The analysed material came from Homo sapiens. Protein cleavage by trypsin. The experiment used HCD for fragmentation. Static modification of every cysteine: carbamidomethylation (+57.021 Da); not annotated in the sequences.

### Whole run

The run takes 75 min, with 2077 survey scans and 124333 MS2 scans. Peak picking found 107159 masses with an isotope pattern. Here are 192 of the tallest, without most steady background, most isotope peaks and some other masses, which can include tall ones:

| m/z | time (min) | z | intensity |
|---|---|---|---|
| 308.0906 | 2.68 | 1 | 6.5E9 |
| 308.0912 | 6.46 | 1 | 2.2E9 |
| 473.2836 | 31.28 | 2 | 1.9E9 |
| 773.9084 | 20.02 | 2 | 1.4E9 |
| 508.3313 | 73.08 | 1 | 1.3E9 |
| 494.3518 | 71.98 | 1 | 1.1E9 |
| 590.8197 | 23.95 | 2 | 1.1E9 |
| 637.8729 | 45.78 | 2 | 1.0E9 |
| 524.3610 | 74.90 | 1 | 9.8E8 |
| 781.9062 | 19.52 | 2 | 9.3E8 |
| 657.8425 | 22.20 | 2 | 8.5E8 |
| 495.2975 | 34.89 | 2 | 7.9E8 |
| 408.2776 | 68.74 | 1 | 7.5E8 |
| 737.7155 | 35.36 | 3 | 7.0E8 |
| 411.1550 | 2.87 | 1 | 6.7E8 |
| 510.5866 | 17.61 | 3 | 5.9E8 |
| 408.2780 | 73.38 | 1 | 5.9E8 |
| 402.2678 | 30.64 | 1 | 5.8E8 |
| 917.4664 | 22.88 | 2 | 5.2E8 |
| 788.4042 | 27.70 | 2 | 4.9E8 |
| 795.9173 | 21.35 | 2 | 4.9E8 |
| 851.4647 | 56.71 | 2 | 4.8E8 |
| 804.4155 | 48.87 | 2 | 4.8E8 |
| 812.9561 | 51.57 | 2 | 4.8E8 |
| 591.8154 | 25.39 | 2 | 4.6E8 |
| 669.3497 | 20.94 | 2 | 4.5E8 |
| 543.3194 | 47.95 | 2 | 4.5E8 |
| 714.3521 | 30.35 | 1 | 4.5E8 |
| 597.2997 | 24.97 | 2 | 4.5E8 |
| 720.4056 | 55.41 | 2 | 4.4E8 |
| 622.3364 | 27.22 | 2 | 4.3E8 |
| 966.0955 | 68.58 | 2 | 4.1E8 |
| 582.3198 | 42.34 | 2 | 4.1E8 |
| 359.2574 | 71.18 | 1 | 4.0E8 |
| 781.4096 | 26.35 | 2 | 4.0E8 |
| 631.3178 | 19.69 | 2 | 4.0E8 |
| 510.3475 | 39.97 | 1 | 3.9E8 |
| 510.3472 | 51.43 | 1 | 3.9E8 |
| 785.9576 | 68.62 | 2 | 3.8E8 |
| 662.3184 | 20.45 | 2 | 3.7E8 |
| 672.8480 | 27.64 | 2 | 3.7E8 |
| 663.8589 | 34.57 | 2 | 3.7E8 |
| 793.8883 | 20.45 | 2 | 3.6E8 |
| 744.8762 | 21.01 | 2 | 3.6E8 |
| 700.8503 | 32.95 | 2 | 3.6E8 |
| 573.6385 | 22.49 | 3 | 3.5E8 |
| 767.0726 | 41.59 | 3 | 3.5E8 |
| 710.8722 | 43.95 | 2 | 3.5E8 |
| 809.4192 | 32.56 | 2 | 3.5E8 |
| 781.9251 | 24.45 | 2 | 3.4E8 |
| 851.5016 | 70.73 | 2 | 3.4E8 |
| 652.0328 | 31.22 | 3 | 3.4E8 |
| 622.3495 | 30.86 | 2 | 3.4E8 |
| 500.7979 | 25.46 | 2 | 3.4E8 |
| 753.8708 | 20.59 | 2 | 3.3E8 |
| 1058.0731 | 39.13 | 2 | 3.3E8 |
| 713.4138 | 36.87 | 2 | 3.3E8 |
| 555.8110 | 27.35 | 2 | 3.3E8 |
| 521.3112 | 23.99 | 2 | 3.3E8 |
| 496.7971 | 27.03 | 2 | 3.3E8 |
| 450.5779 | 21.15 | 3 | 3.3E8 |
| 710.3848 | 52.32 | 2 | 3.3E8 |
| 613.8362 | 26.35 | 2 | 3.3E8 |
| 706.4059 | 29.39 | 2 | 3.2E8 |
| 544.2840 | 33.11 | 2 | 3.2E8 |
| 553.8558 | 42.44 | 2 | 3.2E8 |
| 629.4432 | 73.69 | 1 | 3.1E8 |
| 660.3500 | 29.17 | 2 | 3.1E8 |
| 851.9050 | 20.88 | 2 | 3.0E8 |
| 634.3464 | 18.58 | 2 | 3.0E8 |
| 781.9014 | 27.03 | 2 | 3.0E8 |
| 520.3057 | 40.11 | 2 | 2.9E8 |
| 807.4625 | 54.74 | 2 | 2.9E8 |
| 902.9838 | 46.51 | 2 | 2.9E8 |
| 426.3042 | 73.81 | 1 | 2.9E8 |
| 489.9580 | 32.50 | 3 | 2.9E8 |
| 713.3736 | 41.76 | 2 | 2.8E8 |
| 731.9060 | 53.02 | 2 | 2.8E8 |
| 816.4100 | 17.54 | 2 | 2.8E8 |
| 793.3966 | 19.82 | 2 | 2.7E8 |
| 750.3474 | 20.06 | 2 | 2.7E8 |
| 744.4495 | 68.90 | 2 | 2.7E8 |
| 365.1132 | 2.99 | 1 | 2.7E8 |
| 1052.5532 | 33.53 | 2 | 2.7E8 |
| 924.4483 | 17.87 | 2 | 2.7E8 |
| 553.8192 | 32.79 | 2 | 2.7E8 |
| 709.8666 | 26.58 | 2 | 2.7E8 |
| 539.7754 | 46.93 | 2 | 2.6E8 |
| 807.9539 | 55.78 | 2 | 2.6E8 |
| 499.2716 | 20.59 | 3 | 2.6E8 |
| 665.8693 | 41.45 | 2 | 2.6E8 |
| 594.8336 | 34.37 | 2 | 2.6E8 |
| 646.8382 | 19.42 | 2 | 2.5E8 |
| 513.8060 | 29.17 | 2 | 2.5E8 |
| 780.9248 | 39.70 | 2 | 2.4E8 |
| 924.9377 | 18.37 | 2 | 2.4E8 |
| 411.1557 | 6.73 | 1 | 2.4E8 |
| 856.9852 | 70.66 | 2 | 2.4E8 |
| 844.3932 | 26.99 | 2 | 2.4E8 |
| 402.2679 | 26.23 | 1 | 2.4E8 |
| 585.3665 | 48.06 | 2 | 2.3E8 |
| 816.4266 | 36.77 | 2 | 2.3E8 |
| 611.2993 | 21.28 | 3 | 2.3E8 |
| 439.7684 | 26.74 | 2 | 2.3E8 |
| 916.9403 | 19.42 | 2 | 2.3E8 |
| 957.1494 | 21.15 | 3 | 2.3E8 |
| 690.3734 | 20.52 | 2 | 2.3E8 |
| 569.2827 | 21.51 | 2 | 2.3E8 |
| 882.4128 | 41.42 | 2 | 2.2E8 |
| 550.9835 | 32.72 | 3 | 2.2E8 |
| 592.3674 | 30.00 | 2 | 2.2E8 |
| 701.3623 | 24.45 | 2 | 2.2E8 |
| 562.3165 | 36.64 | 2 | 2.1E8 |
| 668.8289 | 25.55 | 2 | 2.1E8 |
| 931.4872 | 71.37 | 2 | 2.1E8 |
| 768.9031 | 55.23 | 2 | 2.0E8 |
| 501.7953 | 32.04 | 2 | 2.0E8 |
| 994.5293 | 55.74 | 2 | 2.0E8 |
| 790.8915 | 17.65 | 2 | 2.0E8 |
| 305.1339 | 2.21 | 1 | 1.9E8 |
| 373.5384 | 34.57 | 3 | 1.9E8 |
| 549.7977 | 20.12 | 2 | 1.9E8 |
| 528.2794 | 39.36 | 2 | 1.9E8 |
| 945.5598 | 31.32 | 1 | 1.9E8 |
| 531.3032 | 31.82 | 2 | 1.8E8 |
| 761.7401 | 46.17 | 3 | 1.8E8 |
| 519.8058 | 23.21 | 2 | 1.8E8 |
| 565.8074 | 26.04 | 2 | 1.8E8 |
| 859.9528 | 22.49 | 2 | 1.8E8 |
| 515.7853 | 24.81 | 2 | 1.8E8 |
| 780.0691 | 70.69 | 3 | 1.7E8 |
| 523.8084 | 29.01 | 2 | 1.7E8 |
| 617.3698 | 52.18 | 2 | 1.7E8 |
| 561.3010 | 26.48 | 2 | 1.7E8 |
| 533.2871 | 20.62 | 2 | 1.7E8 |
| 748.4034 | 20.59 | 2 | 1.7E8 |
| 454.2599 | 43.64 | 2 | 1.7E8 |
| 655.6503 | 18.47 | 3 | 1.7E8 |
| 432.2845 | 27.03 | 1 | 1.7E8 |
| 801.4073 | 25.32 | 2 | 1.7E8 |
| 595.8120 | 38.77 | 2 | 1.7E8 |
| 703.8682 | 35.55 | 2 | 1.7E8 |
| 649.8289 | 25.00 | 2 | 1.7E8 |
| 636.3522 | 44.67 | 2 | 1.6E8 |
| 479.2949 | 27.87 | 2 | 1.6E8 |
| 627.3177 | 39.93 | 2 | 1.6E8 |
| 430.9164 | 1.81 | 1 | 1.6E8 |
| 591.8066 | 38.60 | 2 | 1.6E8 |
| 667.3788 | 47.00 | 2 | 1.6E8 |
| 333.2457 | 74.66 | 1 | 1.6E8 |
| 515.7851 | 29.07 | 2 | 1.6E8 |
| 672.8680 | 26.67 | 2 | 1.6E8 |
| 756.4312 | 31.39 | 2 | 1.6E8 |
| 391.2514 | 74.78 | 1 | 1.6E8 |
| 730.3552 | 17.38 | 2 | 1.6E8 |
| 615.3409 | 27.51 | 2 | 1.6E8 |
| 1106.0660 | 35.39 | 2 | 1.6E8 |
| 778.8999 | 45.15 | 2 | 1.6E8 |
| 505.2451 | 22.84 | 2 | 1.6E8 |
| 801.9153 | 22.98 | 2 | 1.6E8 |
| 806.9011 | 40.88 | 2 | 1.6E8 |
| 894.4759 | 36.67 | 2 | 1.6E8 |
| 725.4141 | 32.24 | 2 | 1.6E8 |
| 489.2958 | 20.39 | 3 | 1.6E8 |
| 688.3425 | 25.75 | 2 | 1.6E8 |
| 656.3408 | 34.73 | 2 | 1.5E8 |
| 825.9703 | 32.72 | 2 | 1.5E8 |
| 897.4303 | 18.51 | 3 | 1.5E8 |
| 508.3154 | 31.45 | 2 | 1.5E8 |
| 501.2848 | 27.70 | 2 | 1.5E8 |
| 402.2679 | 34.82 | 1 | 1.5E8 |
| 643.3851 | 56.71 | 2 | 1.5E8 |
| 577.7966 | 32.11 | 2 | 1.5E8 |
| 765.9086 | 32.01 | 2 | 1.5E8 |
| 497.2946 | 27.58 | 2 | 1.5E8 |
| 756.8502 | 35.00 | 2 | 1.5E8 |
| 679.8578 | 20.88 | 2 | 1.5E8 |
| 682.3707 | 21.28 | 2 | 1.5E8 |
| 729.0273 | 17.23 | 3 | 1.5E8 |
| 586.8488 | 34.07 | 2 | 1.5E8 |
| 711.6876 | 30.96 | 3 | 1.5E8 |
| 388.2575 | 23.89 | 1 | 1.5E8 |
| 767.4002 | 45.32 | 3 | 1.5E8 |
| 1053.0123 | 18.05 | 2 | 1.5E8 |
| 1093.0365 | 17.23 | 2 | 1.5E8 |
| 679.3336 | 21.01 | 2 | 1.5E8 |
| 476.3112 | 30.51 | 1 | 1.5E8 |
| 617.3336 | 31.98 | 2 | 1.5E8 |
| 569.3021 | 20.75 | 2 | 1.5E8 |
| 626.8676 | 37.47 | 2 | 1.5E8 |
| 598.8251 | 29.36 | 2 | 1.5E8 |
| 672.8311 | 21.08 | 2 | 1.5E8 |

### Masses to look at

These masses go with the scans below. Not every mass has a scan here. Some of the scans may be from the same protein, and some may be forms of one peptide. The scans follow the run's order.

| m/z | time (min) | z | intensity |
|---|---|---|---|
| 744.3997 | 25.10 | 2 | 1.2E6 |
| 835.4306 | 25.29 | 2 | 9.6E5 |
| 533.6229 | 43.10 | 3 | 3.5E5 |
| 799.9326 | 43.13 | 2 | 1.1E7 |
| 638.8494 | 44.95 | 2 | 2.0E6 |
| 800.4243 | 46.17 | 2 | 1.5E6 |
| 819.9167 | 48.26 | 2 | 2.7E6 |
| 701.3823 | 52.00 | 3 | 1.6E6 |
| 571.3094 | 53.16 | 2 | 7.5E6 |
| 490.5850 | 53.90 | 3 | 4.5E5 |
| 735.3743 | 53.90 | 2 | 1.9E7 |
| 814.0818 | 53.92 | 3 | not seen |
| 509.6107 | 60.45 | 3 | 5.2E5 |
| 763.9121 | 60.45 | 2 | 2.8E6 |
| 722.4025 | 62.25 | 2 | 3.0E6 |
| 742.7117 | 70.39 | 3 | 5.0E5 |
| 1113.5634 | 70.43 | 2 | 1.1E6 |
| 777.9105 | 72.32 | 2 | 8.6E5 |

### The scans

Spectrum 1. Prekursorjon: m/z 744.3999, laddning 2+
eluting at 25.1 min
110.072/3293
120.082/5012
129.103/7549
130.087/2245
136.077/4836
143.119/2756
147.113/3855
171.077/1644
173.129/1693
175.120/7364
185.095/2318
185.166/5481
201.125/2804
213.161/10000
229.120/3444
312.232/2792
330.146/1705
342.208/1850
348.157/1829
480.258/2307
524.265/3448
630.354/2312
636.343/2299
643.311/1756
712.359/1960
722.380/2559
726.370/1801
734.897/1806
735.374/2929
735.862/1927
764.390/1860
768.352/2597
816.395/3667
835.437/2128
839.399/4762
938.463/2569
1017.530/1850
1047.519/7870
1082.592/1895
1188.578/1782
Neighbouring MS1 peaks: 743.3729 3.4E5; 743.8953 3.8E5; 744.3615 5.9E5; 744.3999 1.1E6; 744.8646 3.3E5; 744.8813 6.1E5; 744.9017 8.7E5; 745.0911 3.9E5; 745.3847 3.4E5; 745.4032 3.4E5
Best hit: VLVEPDAGAGVAVM(diox)K
Certainty: very likely, 85%
Peak identities:
129.103 y1-H2O
130.087 y1-NH3
147.113 y1
185.166 a2
213.161 b2
312.232 b3
480.258 y4
524.265 y11++
636.343 y6
764.390 y8
835.437 y9
1047.519 y11

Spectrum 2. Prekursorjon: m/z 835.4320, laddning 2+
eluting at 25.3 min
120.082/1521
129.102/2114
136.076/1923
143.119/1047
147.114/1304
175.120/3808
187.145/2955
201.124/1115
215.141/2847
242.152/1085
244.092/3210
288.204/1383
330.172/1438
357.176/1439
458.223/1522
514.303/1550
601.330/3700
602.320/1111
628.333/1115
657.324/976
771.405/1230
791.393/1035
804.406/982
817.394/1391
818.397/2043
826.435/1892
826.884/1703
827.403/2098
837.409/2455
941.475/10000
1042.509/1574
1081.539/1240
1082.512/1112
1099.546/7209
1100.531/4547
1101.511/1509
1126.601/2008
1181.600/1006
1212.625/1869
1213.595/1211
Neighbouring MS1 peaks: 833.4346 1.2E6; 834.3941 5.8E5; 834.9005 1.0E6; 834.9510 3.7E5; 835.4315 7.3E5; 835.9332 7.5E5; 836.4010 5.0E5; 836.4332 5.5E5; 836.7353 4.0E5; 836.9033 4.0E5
Best hit: TLN(deam)QLGTPQDSPELR
Certainty: very likely, 95%
Peak identities:
175.120 y1
187.145 a2
215.141 b2
242.152 int. QL
244.092 int. N(deam)Q
288.204 y2
330.172 b3
458.223 b4
514.303 y4
601.330 y5
628.333 b6
826.435 b8
827.403 y7-NH3
941.475 y8
1042.509 y9
1081.539 y10-H2O
1082.512 y10-NH3
1099.546 y10
1212.625 y11

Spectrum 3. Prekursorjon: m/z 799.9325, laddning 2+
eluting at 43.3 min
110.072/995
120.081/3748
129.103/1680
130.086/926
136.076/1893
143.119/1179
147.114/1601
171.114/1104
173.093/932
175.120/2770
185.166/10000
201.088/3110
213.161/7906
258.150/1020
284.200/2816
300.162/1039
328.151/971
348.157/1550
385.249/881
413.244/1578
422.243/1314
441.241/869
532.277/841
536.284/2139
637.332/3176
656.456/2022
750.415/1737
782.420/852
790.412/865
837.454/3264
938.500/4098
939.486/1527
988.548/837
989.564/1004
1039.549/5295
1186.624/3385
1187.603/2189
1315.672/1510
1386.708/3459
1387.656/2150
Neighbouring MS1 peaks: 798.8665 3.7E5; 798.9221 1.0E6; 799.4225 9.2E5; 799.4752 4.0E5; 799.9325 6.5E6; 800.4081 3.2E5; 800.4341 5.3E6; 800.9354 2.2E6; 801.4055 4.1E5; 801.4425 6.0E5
Best hit: LVAEFTTSLTNFQK
Certainty: near certain, 99%
Peak identities:
120.081 F immonium
129.103 y1-H2O
130.086 y1-NH3
143.119 int. VA-CO
147.114 y1
171.114 int. VA
173.093 int. AE-CO
185.166 a2
201.088 int. AE
213.161 b2
258.150 y2-NH3
284.200 b3
348.157 int. AEF
385.249 a4
413.244 b4
422.243 y3
536.284 y4
637.332 y5
750.415 y6
837.454 y7
938.500 y8
1039.549 y9
1186.624 y10
1315.672 y11
1386.708 y12

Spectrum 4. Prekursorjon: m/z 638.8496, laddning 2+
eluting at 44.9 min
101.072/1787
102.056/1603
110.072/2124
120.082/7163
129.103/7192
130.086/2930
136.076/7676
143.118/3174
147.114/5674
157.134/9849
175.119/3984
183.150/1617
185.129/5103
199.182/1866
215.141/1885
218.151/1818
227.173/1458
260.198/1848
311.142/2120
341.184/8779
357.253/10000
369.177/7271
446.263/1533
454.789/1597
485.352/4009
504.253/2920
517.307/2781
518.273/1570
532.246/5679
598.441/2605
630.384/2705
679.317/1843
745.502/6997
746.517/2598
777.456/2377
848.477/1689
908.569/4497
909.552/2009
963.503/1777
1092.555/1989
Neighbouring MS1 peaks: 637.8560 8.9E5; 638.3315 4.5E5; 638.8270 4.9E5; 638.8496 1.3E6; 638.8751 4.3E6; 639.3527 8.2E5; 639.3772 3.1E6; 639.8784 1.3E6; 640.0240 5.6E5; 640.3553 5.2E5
Best hit: ALEDAFLAIDAK
Certainty: near certain, 99%
Peak identities:
102.056 E immonium
120.082 F immonium
129.103 y1-H2O
130.086 y1-NH3
147.114 y1
157.134 a2
185.129 b2
218.151 y2
446.263 y4
517.307 y5
630.384 y6
777.456 y7
1092.555 y10

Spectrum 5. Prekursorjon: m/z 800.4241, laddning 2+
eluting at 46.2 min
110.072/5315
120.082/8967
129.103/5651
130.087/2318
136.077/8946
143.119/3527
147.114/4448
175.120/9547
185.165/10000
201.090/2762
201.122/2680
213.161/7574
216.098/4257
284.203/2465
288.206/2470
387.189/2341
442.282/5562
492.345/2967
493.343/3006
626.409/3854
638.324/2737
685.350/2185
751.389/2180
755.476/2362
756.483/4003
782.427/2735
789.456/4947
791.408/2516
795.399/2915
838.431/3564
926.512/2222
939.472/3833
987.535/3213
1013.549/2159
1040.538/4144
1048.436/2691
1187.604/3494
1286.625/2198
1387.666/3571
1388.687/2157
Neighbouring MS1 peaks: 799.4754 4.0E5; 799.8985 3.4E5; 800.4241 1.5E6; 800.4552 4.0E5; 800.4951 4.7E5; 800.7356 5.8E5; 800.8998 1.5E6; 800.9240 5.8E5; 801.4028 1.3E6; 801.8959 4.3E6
Compared with scan 3, this peptide measures about 0.98 Da heavier. The peaks in common include scan 3's b2 and y1. Moved by the same mass: scan 3's y5 to 638.324, y6 to 751.389, y7 to 838.431, y8 to 939.472, y9 to 1040.538.
Best hit: LVAEFTTSLTNFQ(deam)K
Certainty: likely, 70%
Also possible: LVAEFTTSLTN(deam)FQK [long shot, 25%]
Peak identities, assuming the first:
120.082 F immonium
129.103 y1-H2O
130.087 y1-NH3
147.114 y1
185.165 a2
213.161 b2
638.324 y5
751.389 y6
791.408 precursor-H2O++
838.431 y7
939.472 y8
1040.538 y9
1187.604 y10
1387.666 y12

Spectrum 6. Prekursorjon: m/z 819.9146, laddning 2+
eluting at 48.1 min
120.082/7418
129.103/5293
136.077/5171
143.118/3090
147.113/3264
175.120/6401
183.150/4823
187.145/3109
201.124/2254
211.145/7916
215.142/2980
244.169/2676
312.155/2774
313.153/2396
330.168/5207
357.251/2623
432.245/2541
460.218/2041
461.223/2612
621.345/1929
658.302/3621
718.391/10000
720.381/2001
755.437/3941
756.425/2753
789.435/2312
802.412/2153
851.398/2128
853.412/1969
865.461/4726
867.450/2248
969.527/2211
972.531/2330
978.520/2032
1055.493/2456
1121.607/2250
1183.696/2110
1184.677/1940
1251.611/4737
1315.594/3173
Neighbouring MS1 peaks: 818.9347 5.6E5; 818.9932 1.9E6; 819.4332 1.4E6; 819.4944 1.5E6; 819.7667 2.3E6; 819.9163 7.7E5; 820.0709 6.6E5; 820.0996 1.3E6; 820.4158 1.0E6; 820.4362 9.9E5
Best hit: LPLPYGFSAM(ox)QGWR
Certainty: likely, 80%
Peak identities:
120.082 F immonium
136.077 Y immonium
175.120 y1
183.150 a2
211.145 b2
658.302 y11++
1315.594 y11

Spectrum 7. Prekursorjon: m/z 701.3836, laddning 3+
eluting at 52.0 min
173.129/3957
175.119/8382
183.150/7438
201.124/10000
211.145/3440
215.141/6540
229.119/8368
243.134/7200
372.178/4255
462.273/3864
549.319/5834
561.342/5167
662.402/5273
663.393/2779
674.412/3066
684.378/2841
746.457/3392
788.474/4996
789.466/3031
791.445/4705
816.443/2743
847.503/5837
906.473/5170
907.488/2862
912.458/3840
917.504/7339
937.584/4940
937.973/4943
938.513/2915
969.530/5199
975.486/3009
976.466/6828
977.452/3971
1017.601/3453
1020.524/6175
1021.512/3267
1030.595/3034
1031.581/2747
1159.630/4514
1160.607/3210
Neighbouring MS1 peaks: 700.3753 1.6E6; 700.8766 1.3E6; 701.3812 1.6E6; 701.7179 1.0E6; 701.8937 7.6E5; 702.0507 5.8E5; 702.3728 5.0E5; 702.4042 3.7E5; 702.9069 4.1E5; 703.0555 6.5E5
Best hit: no reliable match

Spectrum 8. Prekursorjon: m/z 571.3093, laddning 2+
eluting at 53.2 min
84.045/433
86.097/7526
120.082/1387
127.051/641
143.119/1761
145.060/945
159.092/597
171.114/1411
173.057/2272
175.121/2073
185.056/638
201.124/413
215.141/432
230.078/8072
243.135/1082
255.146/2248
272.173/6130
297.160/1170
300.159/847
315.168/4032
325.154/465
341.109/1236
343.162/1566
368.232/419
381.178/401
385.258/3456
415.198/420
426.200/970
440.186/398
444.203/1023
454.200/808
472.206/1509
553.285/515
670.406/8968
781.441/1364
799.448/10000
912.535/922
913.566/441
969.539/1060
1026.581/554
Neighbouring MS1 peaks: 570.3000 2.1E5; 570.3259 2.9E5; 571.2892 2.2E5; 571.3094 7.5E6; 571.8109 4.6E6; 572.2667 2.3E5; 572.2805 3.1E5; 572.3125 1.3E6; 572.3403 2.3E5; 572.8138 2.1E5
Best hit: N(deam)GGLEVWLPR
Certainty: near certain, 99%
Peak identities:
84.045 E-H2O immonium
86.097 L/I immonium
143.119 int. GL-CO
145.060 a2
159.092 W immonium
171.114 int. GL
173.057 b2
175.121 y1
215.141 int. LE-CO
230.078 b3
243.135 int. LE
255.146 y2-NH3
272.173 y2
300.159 int. GLE
315.168 a4
325.154 b4-H2O
343.162 b4
368.232 y3-NH3
385.258 y3
415.198 int. EVW
454.200 b5-H2O
472.206 b5
670.406 y5
781.441 y6-H2O
799.448 y6
912.535 y7
1026.581 y9

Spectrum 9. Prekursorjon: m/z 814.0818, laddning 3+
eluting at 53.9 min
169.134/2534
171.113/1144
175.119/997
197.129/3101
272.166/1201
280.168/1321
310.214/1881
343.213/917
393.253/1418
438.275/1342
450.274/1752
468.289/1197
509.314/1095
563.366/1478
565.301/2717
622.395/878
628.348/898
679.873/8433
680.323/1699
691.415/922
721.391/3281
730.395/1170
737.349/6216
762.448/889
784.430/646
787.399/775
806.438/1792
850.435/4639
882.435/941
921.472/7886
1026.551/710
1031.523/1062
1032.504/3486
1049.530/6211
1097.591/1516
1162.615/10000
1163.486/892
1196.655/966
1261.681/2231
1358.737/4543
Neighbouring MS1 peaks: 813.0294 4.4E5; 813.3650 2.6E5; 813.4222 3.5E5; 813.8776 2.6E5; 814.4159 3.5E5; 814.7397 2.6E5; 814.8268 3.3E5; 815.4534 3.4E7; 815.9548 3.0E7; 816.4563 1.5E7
Best hit: unassigned

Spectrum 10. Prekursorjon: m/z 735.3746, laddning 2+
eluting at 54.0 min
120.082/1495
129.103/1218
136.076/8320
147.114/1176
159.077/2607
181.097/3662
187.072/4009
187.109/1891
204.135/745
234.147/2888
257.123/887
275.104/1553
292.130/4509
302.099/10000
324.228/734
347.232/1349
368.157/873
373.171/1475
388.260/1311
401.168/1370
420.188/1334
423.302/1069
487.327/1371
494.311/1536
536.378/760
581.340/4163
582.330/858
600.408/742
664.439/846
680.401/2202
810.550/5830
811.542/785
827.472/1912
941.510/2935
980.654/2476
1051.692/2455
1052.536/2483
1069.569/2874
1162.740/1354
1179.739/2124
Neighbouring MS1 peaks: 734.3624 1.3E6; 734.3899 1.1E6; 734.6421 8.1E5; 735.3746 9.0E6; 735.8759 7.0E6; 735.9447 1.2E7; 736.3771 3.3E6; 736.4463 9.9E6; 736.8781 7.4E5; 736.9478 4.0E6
Best hit: DADVQNFVSFISK
Certainty: near certain, 99%
Peak identities:
120.082 F immonium
129.103 y1-H2O
147.114 y1
159.077 a2
187.072 b2
187.109 int. VS
234.147 y2
302.099 b3
347.232 y3
373.171 a4
401.168 b4
581.340 y5
680.401 y6
827.472 y7
941.510 y8
1052.536 y9-NH3
1069.569 y9
Further peaks fit a co-eluting peptide: YQQAGLPLIVLAGK, 2+, precursor 735.94. Ions: y2 204.135, b2 292.130, y4 388.260, b3 420.188, y5 487.327, y6 600.408, y8 810.550, y10 980.654, y11 1051.692

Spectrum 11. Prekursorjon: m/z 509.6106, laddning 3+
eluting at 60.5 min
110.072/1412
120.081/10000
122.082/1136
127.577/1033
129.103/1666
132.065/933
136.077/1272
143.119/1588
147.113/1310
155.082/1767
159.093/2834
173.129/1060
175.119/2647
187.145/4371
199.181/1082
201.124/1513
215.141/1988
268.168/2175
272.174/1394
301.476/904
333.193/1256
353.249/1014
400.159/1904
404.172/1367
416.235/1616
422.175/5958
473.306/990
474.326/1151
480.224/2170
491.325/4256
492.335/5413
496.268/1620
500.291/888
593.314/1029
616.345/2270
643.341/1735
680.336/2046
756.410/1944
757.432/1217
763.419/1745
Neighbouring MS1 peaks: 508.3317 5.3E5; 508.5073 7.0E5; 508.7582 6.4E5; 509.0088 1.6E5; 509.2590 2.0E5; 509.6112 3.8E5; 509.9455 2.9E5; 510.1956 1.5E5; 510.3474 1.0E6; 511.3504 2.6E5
Best hit: TLAPGLFFSLM(ox)ASR
Certainty: very likely, 90%
Peak identities:
120.081 F immonium
175.119 y1
187.145 a2
215.141 b2
268.168 b3-H2O
333.193 y3
480.224 y4
593.314 y5
616.345 y6-CH4SO
680.336 y6

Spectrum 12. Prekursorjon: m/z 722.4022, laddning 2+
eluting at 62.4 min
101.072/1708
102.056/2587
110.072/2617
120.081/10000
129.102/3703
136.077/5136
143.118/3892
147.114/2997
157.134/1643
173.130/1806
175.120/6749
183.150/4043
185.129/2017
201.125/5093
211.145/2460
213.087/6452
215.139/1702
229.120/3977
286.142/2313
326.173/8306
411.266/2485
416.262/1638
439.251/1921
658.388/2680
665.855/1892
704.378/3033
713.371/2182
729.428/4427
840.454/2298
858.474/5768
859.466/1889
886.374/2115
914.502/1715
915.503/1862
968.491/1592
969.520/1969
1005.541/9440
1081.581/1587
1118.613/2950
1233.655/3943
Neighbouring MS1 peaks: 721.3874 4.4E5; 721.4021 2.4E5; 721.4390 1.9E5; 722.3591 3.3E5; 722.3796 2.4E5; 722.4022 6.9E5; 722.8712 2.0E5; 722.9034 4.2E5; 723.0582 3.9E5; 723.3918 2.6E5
Best hit: LPDIFEAQ(deam)IAGLR
Certainty: very likely, 95%
Peak identities:
102.056 E immonium
120.081 F immonium
157.134 int. IA-CO
175.120 y1
183.150 a2
185.129 int. IA
201.125 int. DI-CO
211.145 b2
213.087 int. PD
229.120 int. DI
326.173 b3
416.262 y4
439.251 b4
658.388 y6
665.855 y12++
729.428 y7
840.454 y8-H2O
858.474 y8
1005.541 y9
1118.613 y10
1233.655 y11

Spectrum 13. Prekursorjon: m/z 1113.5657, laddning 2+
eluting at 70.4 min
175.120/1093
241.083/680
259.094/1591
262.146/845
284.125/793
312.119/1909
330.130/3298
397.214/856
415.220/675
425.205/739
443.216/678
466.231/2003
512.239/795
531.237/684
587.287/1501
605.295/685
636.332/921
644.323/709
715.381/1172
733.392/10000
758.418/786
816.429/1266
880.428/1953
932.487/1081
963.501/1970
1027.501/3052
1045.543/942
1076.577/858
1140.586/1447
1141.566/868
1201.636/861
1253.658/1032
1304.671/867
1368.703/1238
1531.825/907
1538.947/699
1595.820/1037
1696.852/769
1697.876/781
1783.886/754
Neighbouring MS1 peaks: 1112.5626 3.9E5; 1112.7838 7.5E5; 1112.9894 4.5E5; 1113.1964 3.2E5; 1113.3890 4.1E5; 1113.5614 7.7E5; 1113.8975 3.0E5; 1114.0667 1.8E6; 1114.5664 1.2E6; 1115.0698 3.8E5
Best hit: EEALSTGGLDLIFM(ox)PGLGFDK
Certainty: near certain, 99%
Peak identities:
241.083 b2-H2O
259.094 b2
312.119 b3-H2O
330.130 b3
415.220 a4
425.205 b4-H2O
443.216 b4
466.231 y4
512.239 b5-H2O
587.287 int. PGLGFD
636.332 y6
715.381 y7-H2O
733.392 y7
816.429 y8-CH4SO
880.428 y8
963.501 y9-CH4SO
1027.501 y9
1076.577 y10-CH4SO
1140.586 y10
1253.658 y11
1368.703 y12
1531.825 y15-CH4SO
1595.820 y15
1696.852 y16
1783.886 y17

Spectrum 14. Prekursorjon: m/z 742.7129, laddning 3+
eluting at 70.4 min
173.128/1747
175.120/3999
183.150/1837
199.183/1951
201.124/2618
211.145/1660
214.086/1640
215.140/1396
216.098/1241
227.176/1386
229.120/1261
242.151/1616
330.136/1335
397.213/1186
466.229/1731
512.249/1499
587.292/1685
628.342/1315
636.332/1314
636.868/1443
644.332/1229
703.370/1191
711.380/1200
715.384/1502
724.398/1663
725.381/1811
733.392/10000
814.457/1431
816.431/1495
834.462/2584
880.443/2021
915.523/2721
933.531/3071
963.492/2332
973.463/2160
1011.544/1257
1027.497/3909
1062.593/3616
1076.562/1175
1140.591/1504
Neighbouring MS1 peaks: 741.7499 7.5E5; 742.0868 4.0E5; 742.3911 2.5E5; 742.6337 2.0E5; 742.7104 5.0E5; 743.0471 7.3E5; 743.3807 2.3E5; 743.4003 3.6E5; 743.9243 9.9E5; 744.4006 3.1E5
Same neutral mass as scan 13, in a different charge state and at about the same time. Shared peaks include that scan's b3, y4, y6, y7, y8, y9 and y10.
Best hit: EEALSTGGLDLIFM(ox)PGLGFDK
Certainty: very likely, 90%
Peak identities:
216.098 int. TGG
330.136 b3
466.229 y4
636.332 y6
715.384 y7-H2O
733.392 y7
816.431 y8-CH4SO
880.443 y8
973.463 b10
1027.497 y9
1140.591 y10

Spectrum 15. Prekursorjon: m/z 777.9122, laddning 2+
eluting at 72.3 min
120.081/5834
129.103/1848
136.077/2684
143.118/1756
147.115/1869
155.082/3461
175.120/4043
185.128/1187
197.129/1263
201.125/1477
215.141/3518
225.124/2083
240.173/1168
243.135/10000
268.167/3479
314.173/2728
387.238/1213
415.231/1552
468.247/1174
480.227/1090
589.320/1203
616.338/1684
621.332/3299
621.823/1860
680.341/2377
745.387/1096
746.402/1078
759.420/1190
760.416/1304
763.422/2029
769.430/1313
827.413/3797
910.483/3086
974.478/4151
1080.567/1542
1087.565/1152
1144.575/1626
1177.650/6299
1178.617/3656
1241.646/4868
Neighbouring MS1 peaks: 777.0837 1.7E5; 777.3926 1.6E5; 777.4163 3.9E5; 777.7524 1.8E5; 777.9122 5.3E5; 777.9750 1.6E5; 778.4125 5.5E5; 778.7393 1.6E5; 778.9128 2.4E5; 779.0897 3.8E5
Relative to scan 11, this peptide measures about 28.00 Da heavier. Recurring here: that scan's y1, y4 and y6. Moved by the same mass: that scan's b2 to 243.135.
Best hit: (fo)-TLAPGLFFSLM(ox)ASR
Certainty: likely, 80%
Peak identities:
120.081 F immonium
155.082 int. PG
175.120 y1
185.128 int. LA
201.125 int. SL
215.141 a2
225.124 b2-H2O
243.135 b2
268.167 int. PGL
314.173 b3
468.247 b5
480.227 y4
589.320 y11-CH4SO++
621.332 y11++
680.341 y6
827.413 y7
910.483 y8-CH4SO
974.478 y8
1087.565 y9
1144.575 y10
1177.650 y11-CH4SO
1241.646 y11

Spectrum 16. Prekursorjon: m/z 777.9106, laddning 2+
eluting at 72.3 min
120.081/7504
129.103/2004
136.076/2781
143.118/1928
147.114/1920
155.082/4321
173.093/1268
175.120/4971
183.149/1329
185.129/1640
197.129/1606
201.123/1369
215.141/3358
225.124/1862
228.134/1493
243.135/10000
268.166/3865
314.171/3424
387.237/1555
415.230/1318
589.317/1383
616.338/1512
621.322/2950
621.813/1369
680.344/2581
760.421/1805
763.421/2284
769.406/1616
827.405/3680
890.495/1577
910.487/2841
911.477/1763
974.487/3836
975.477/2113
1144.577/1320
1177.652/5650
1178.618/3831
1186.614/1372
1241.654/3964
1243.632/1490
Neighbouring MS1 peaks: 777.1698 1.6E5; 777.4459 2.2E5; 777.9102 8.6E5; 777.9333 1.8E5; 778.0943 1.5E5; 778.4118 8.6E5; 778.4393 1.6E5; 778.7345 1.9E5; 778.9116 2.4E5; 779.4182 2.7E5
Against scan 11, the neutral mass is about 28.00 Da heavier. The peaks in common include scan 11's y1 and y6. Moved by the same mass: scan 11's b2 to 243.135.
Best hit: (fo)-TLAPGLFFSLM(ox)ASR
Certainty: likely, 80%
Peak identities:
120.081 F immonium
155.082 int. PG
175.120 y1
185.129 int. LA
201.123 int. SL
215.141 a2
225.124 b2-H2O
243.135 b2
268.166 int. PGL
314.171 b3
621.322 y11++
680.344 y6
769.406 precursor-NH3++
827.405 y7
910.487 y8-CH4SO
974.487 y8
1144.577 y10
1241.654 y11

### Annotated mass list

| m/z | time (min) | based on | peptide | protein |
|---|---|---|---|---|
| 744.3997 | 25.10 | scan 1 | VLVEPDAGAGVAVM(diox)K | ECI1 |
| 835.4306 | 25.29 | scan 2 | TLN(deam)QLGTPQDSPELR | STX7 |
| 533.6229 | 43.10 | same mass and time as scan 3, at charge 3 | LVAEFTTSLTNFQK | STX7 |
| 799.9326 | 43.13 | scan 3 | LVAEFTTSLTNFQK | STX7 |
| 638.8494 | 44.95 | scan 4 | ALEDAFLAIDAK | PPM1G |
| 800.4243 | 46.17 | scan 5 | LVAEFTTSLTNFQ(deam)K (site uncertain) | STX7 |
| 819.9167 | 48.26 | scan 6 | LPLPYGFSAM(ox)QGWR (uncertain) | PPM1G, if the peptide is right |
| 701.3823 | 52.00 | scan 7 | no label | - |
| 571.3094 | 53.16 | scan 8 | N(deam)GGLEVWLPR | SLC22A6 |
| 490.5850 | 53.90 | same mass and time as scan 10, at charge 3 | DADVQNFVSFISK | ECI1 |
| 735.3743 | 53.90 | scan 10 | DADVQNFVSFISK | ECI1 |
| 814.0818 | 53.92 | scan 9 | no label | - |
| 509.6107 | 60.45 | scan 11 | TLAPGLFFSLM(ox)ASR | DHRS7B |
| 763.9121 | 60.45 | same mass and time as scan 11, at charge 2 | TLAPGLFFSLM(ox)ASR | DHRS7B |
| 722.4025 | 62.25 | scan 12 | LPDIFEAQ(deam)IAGLR | KRT7 (or a close relative) |
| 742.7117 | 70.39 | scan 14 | EEALSTGGLDLIFM(ox)PGLGFDK | MTHFS |
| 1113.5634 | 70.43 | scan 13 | EEALSTGGLDLIFM(ox)PGLGFDK | MTHFS |
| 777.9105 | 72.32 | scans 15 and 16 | (fo)-TLAPGLFFSLM(ox)ASR (uncertain) | DHRS7B, if the peptide is right |

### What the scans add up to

- Scans 1 and 10: 2 peptides of Enoyl-CoA delta isomerase 1, mitochondrial (ECI1, P42126). These scans cover residues 47-61 and 271-283 of its 302 residues.
- Scans 2, 3 and 5: 2 peptides of Syntaxin-7 (STX7, O15400). These scans cover residues 35-49 and 93-106 of its 261 residues.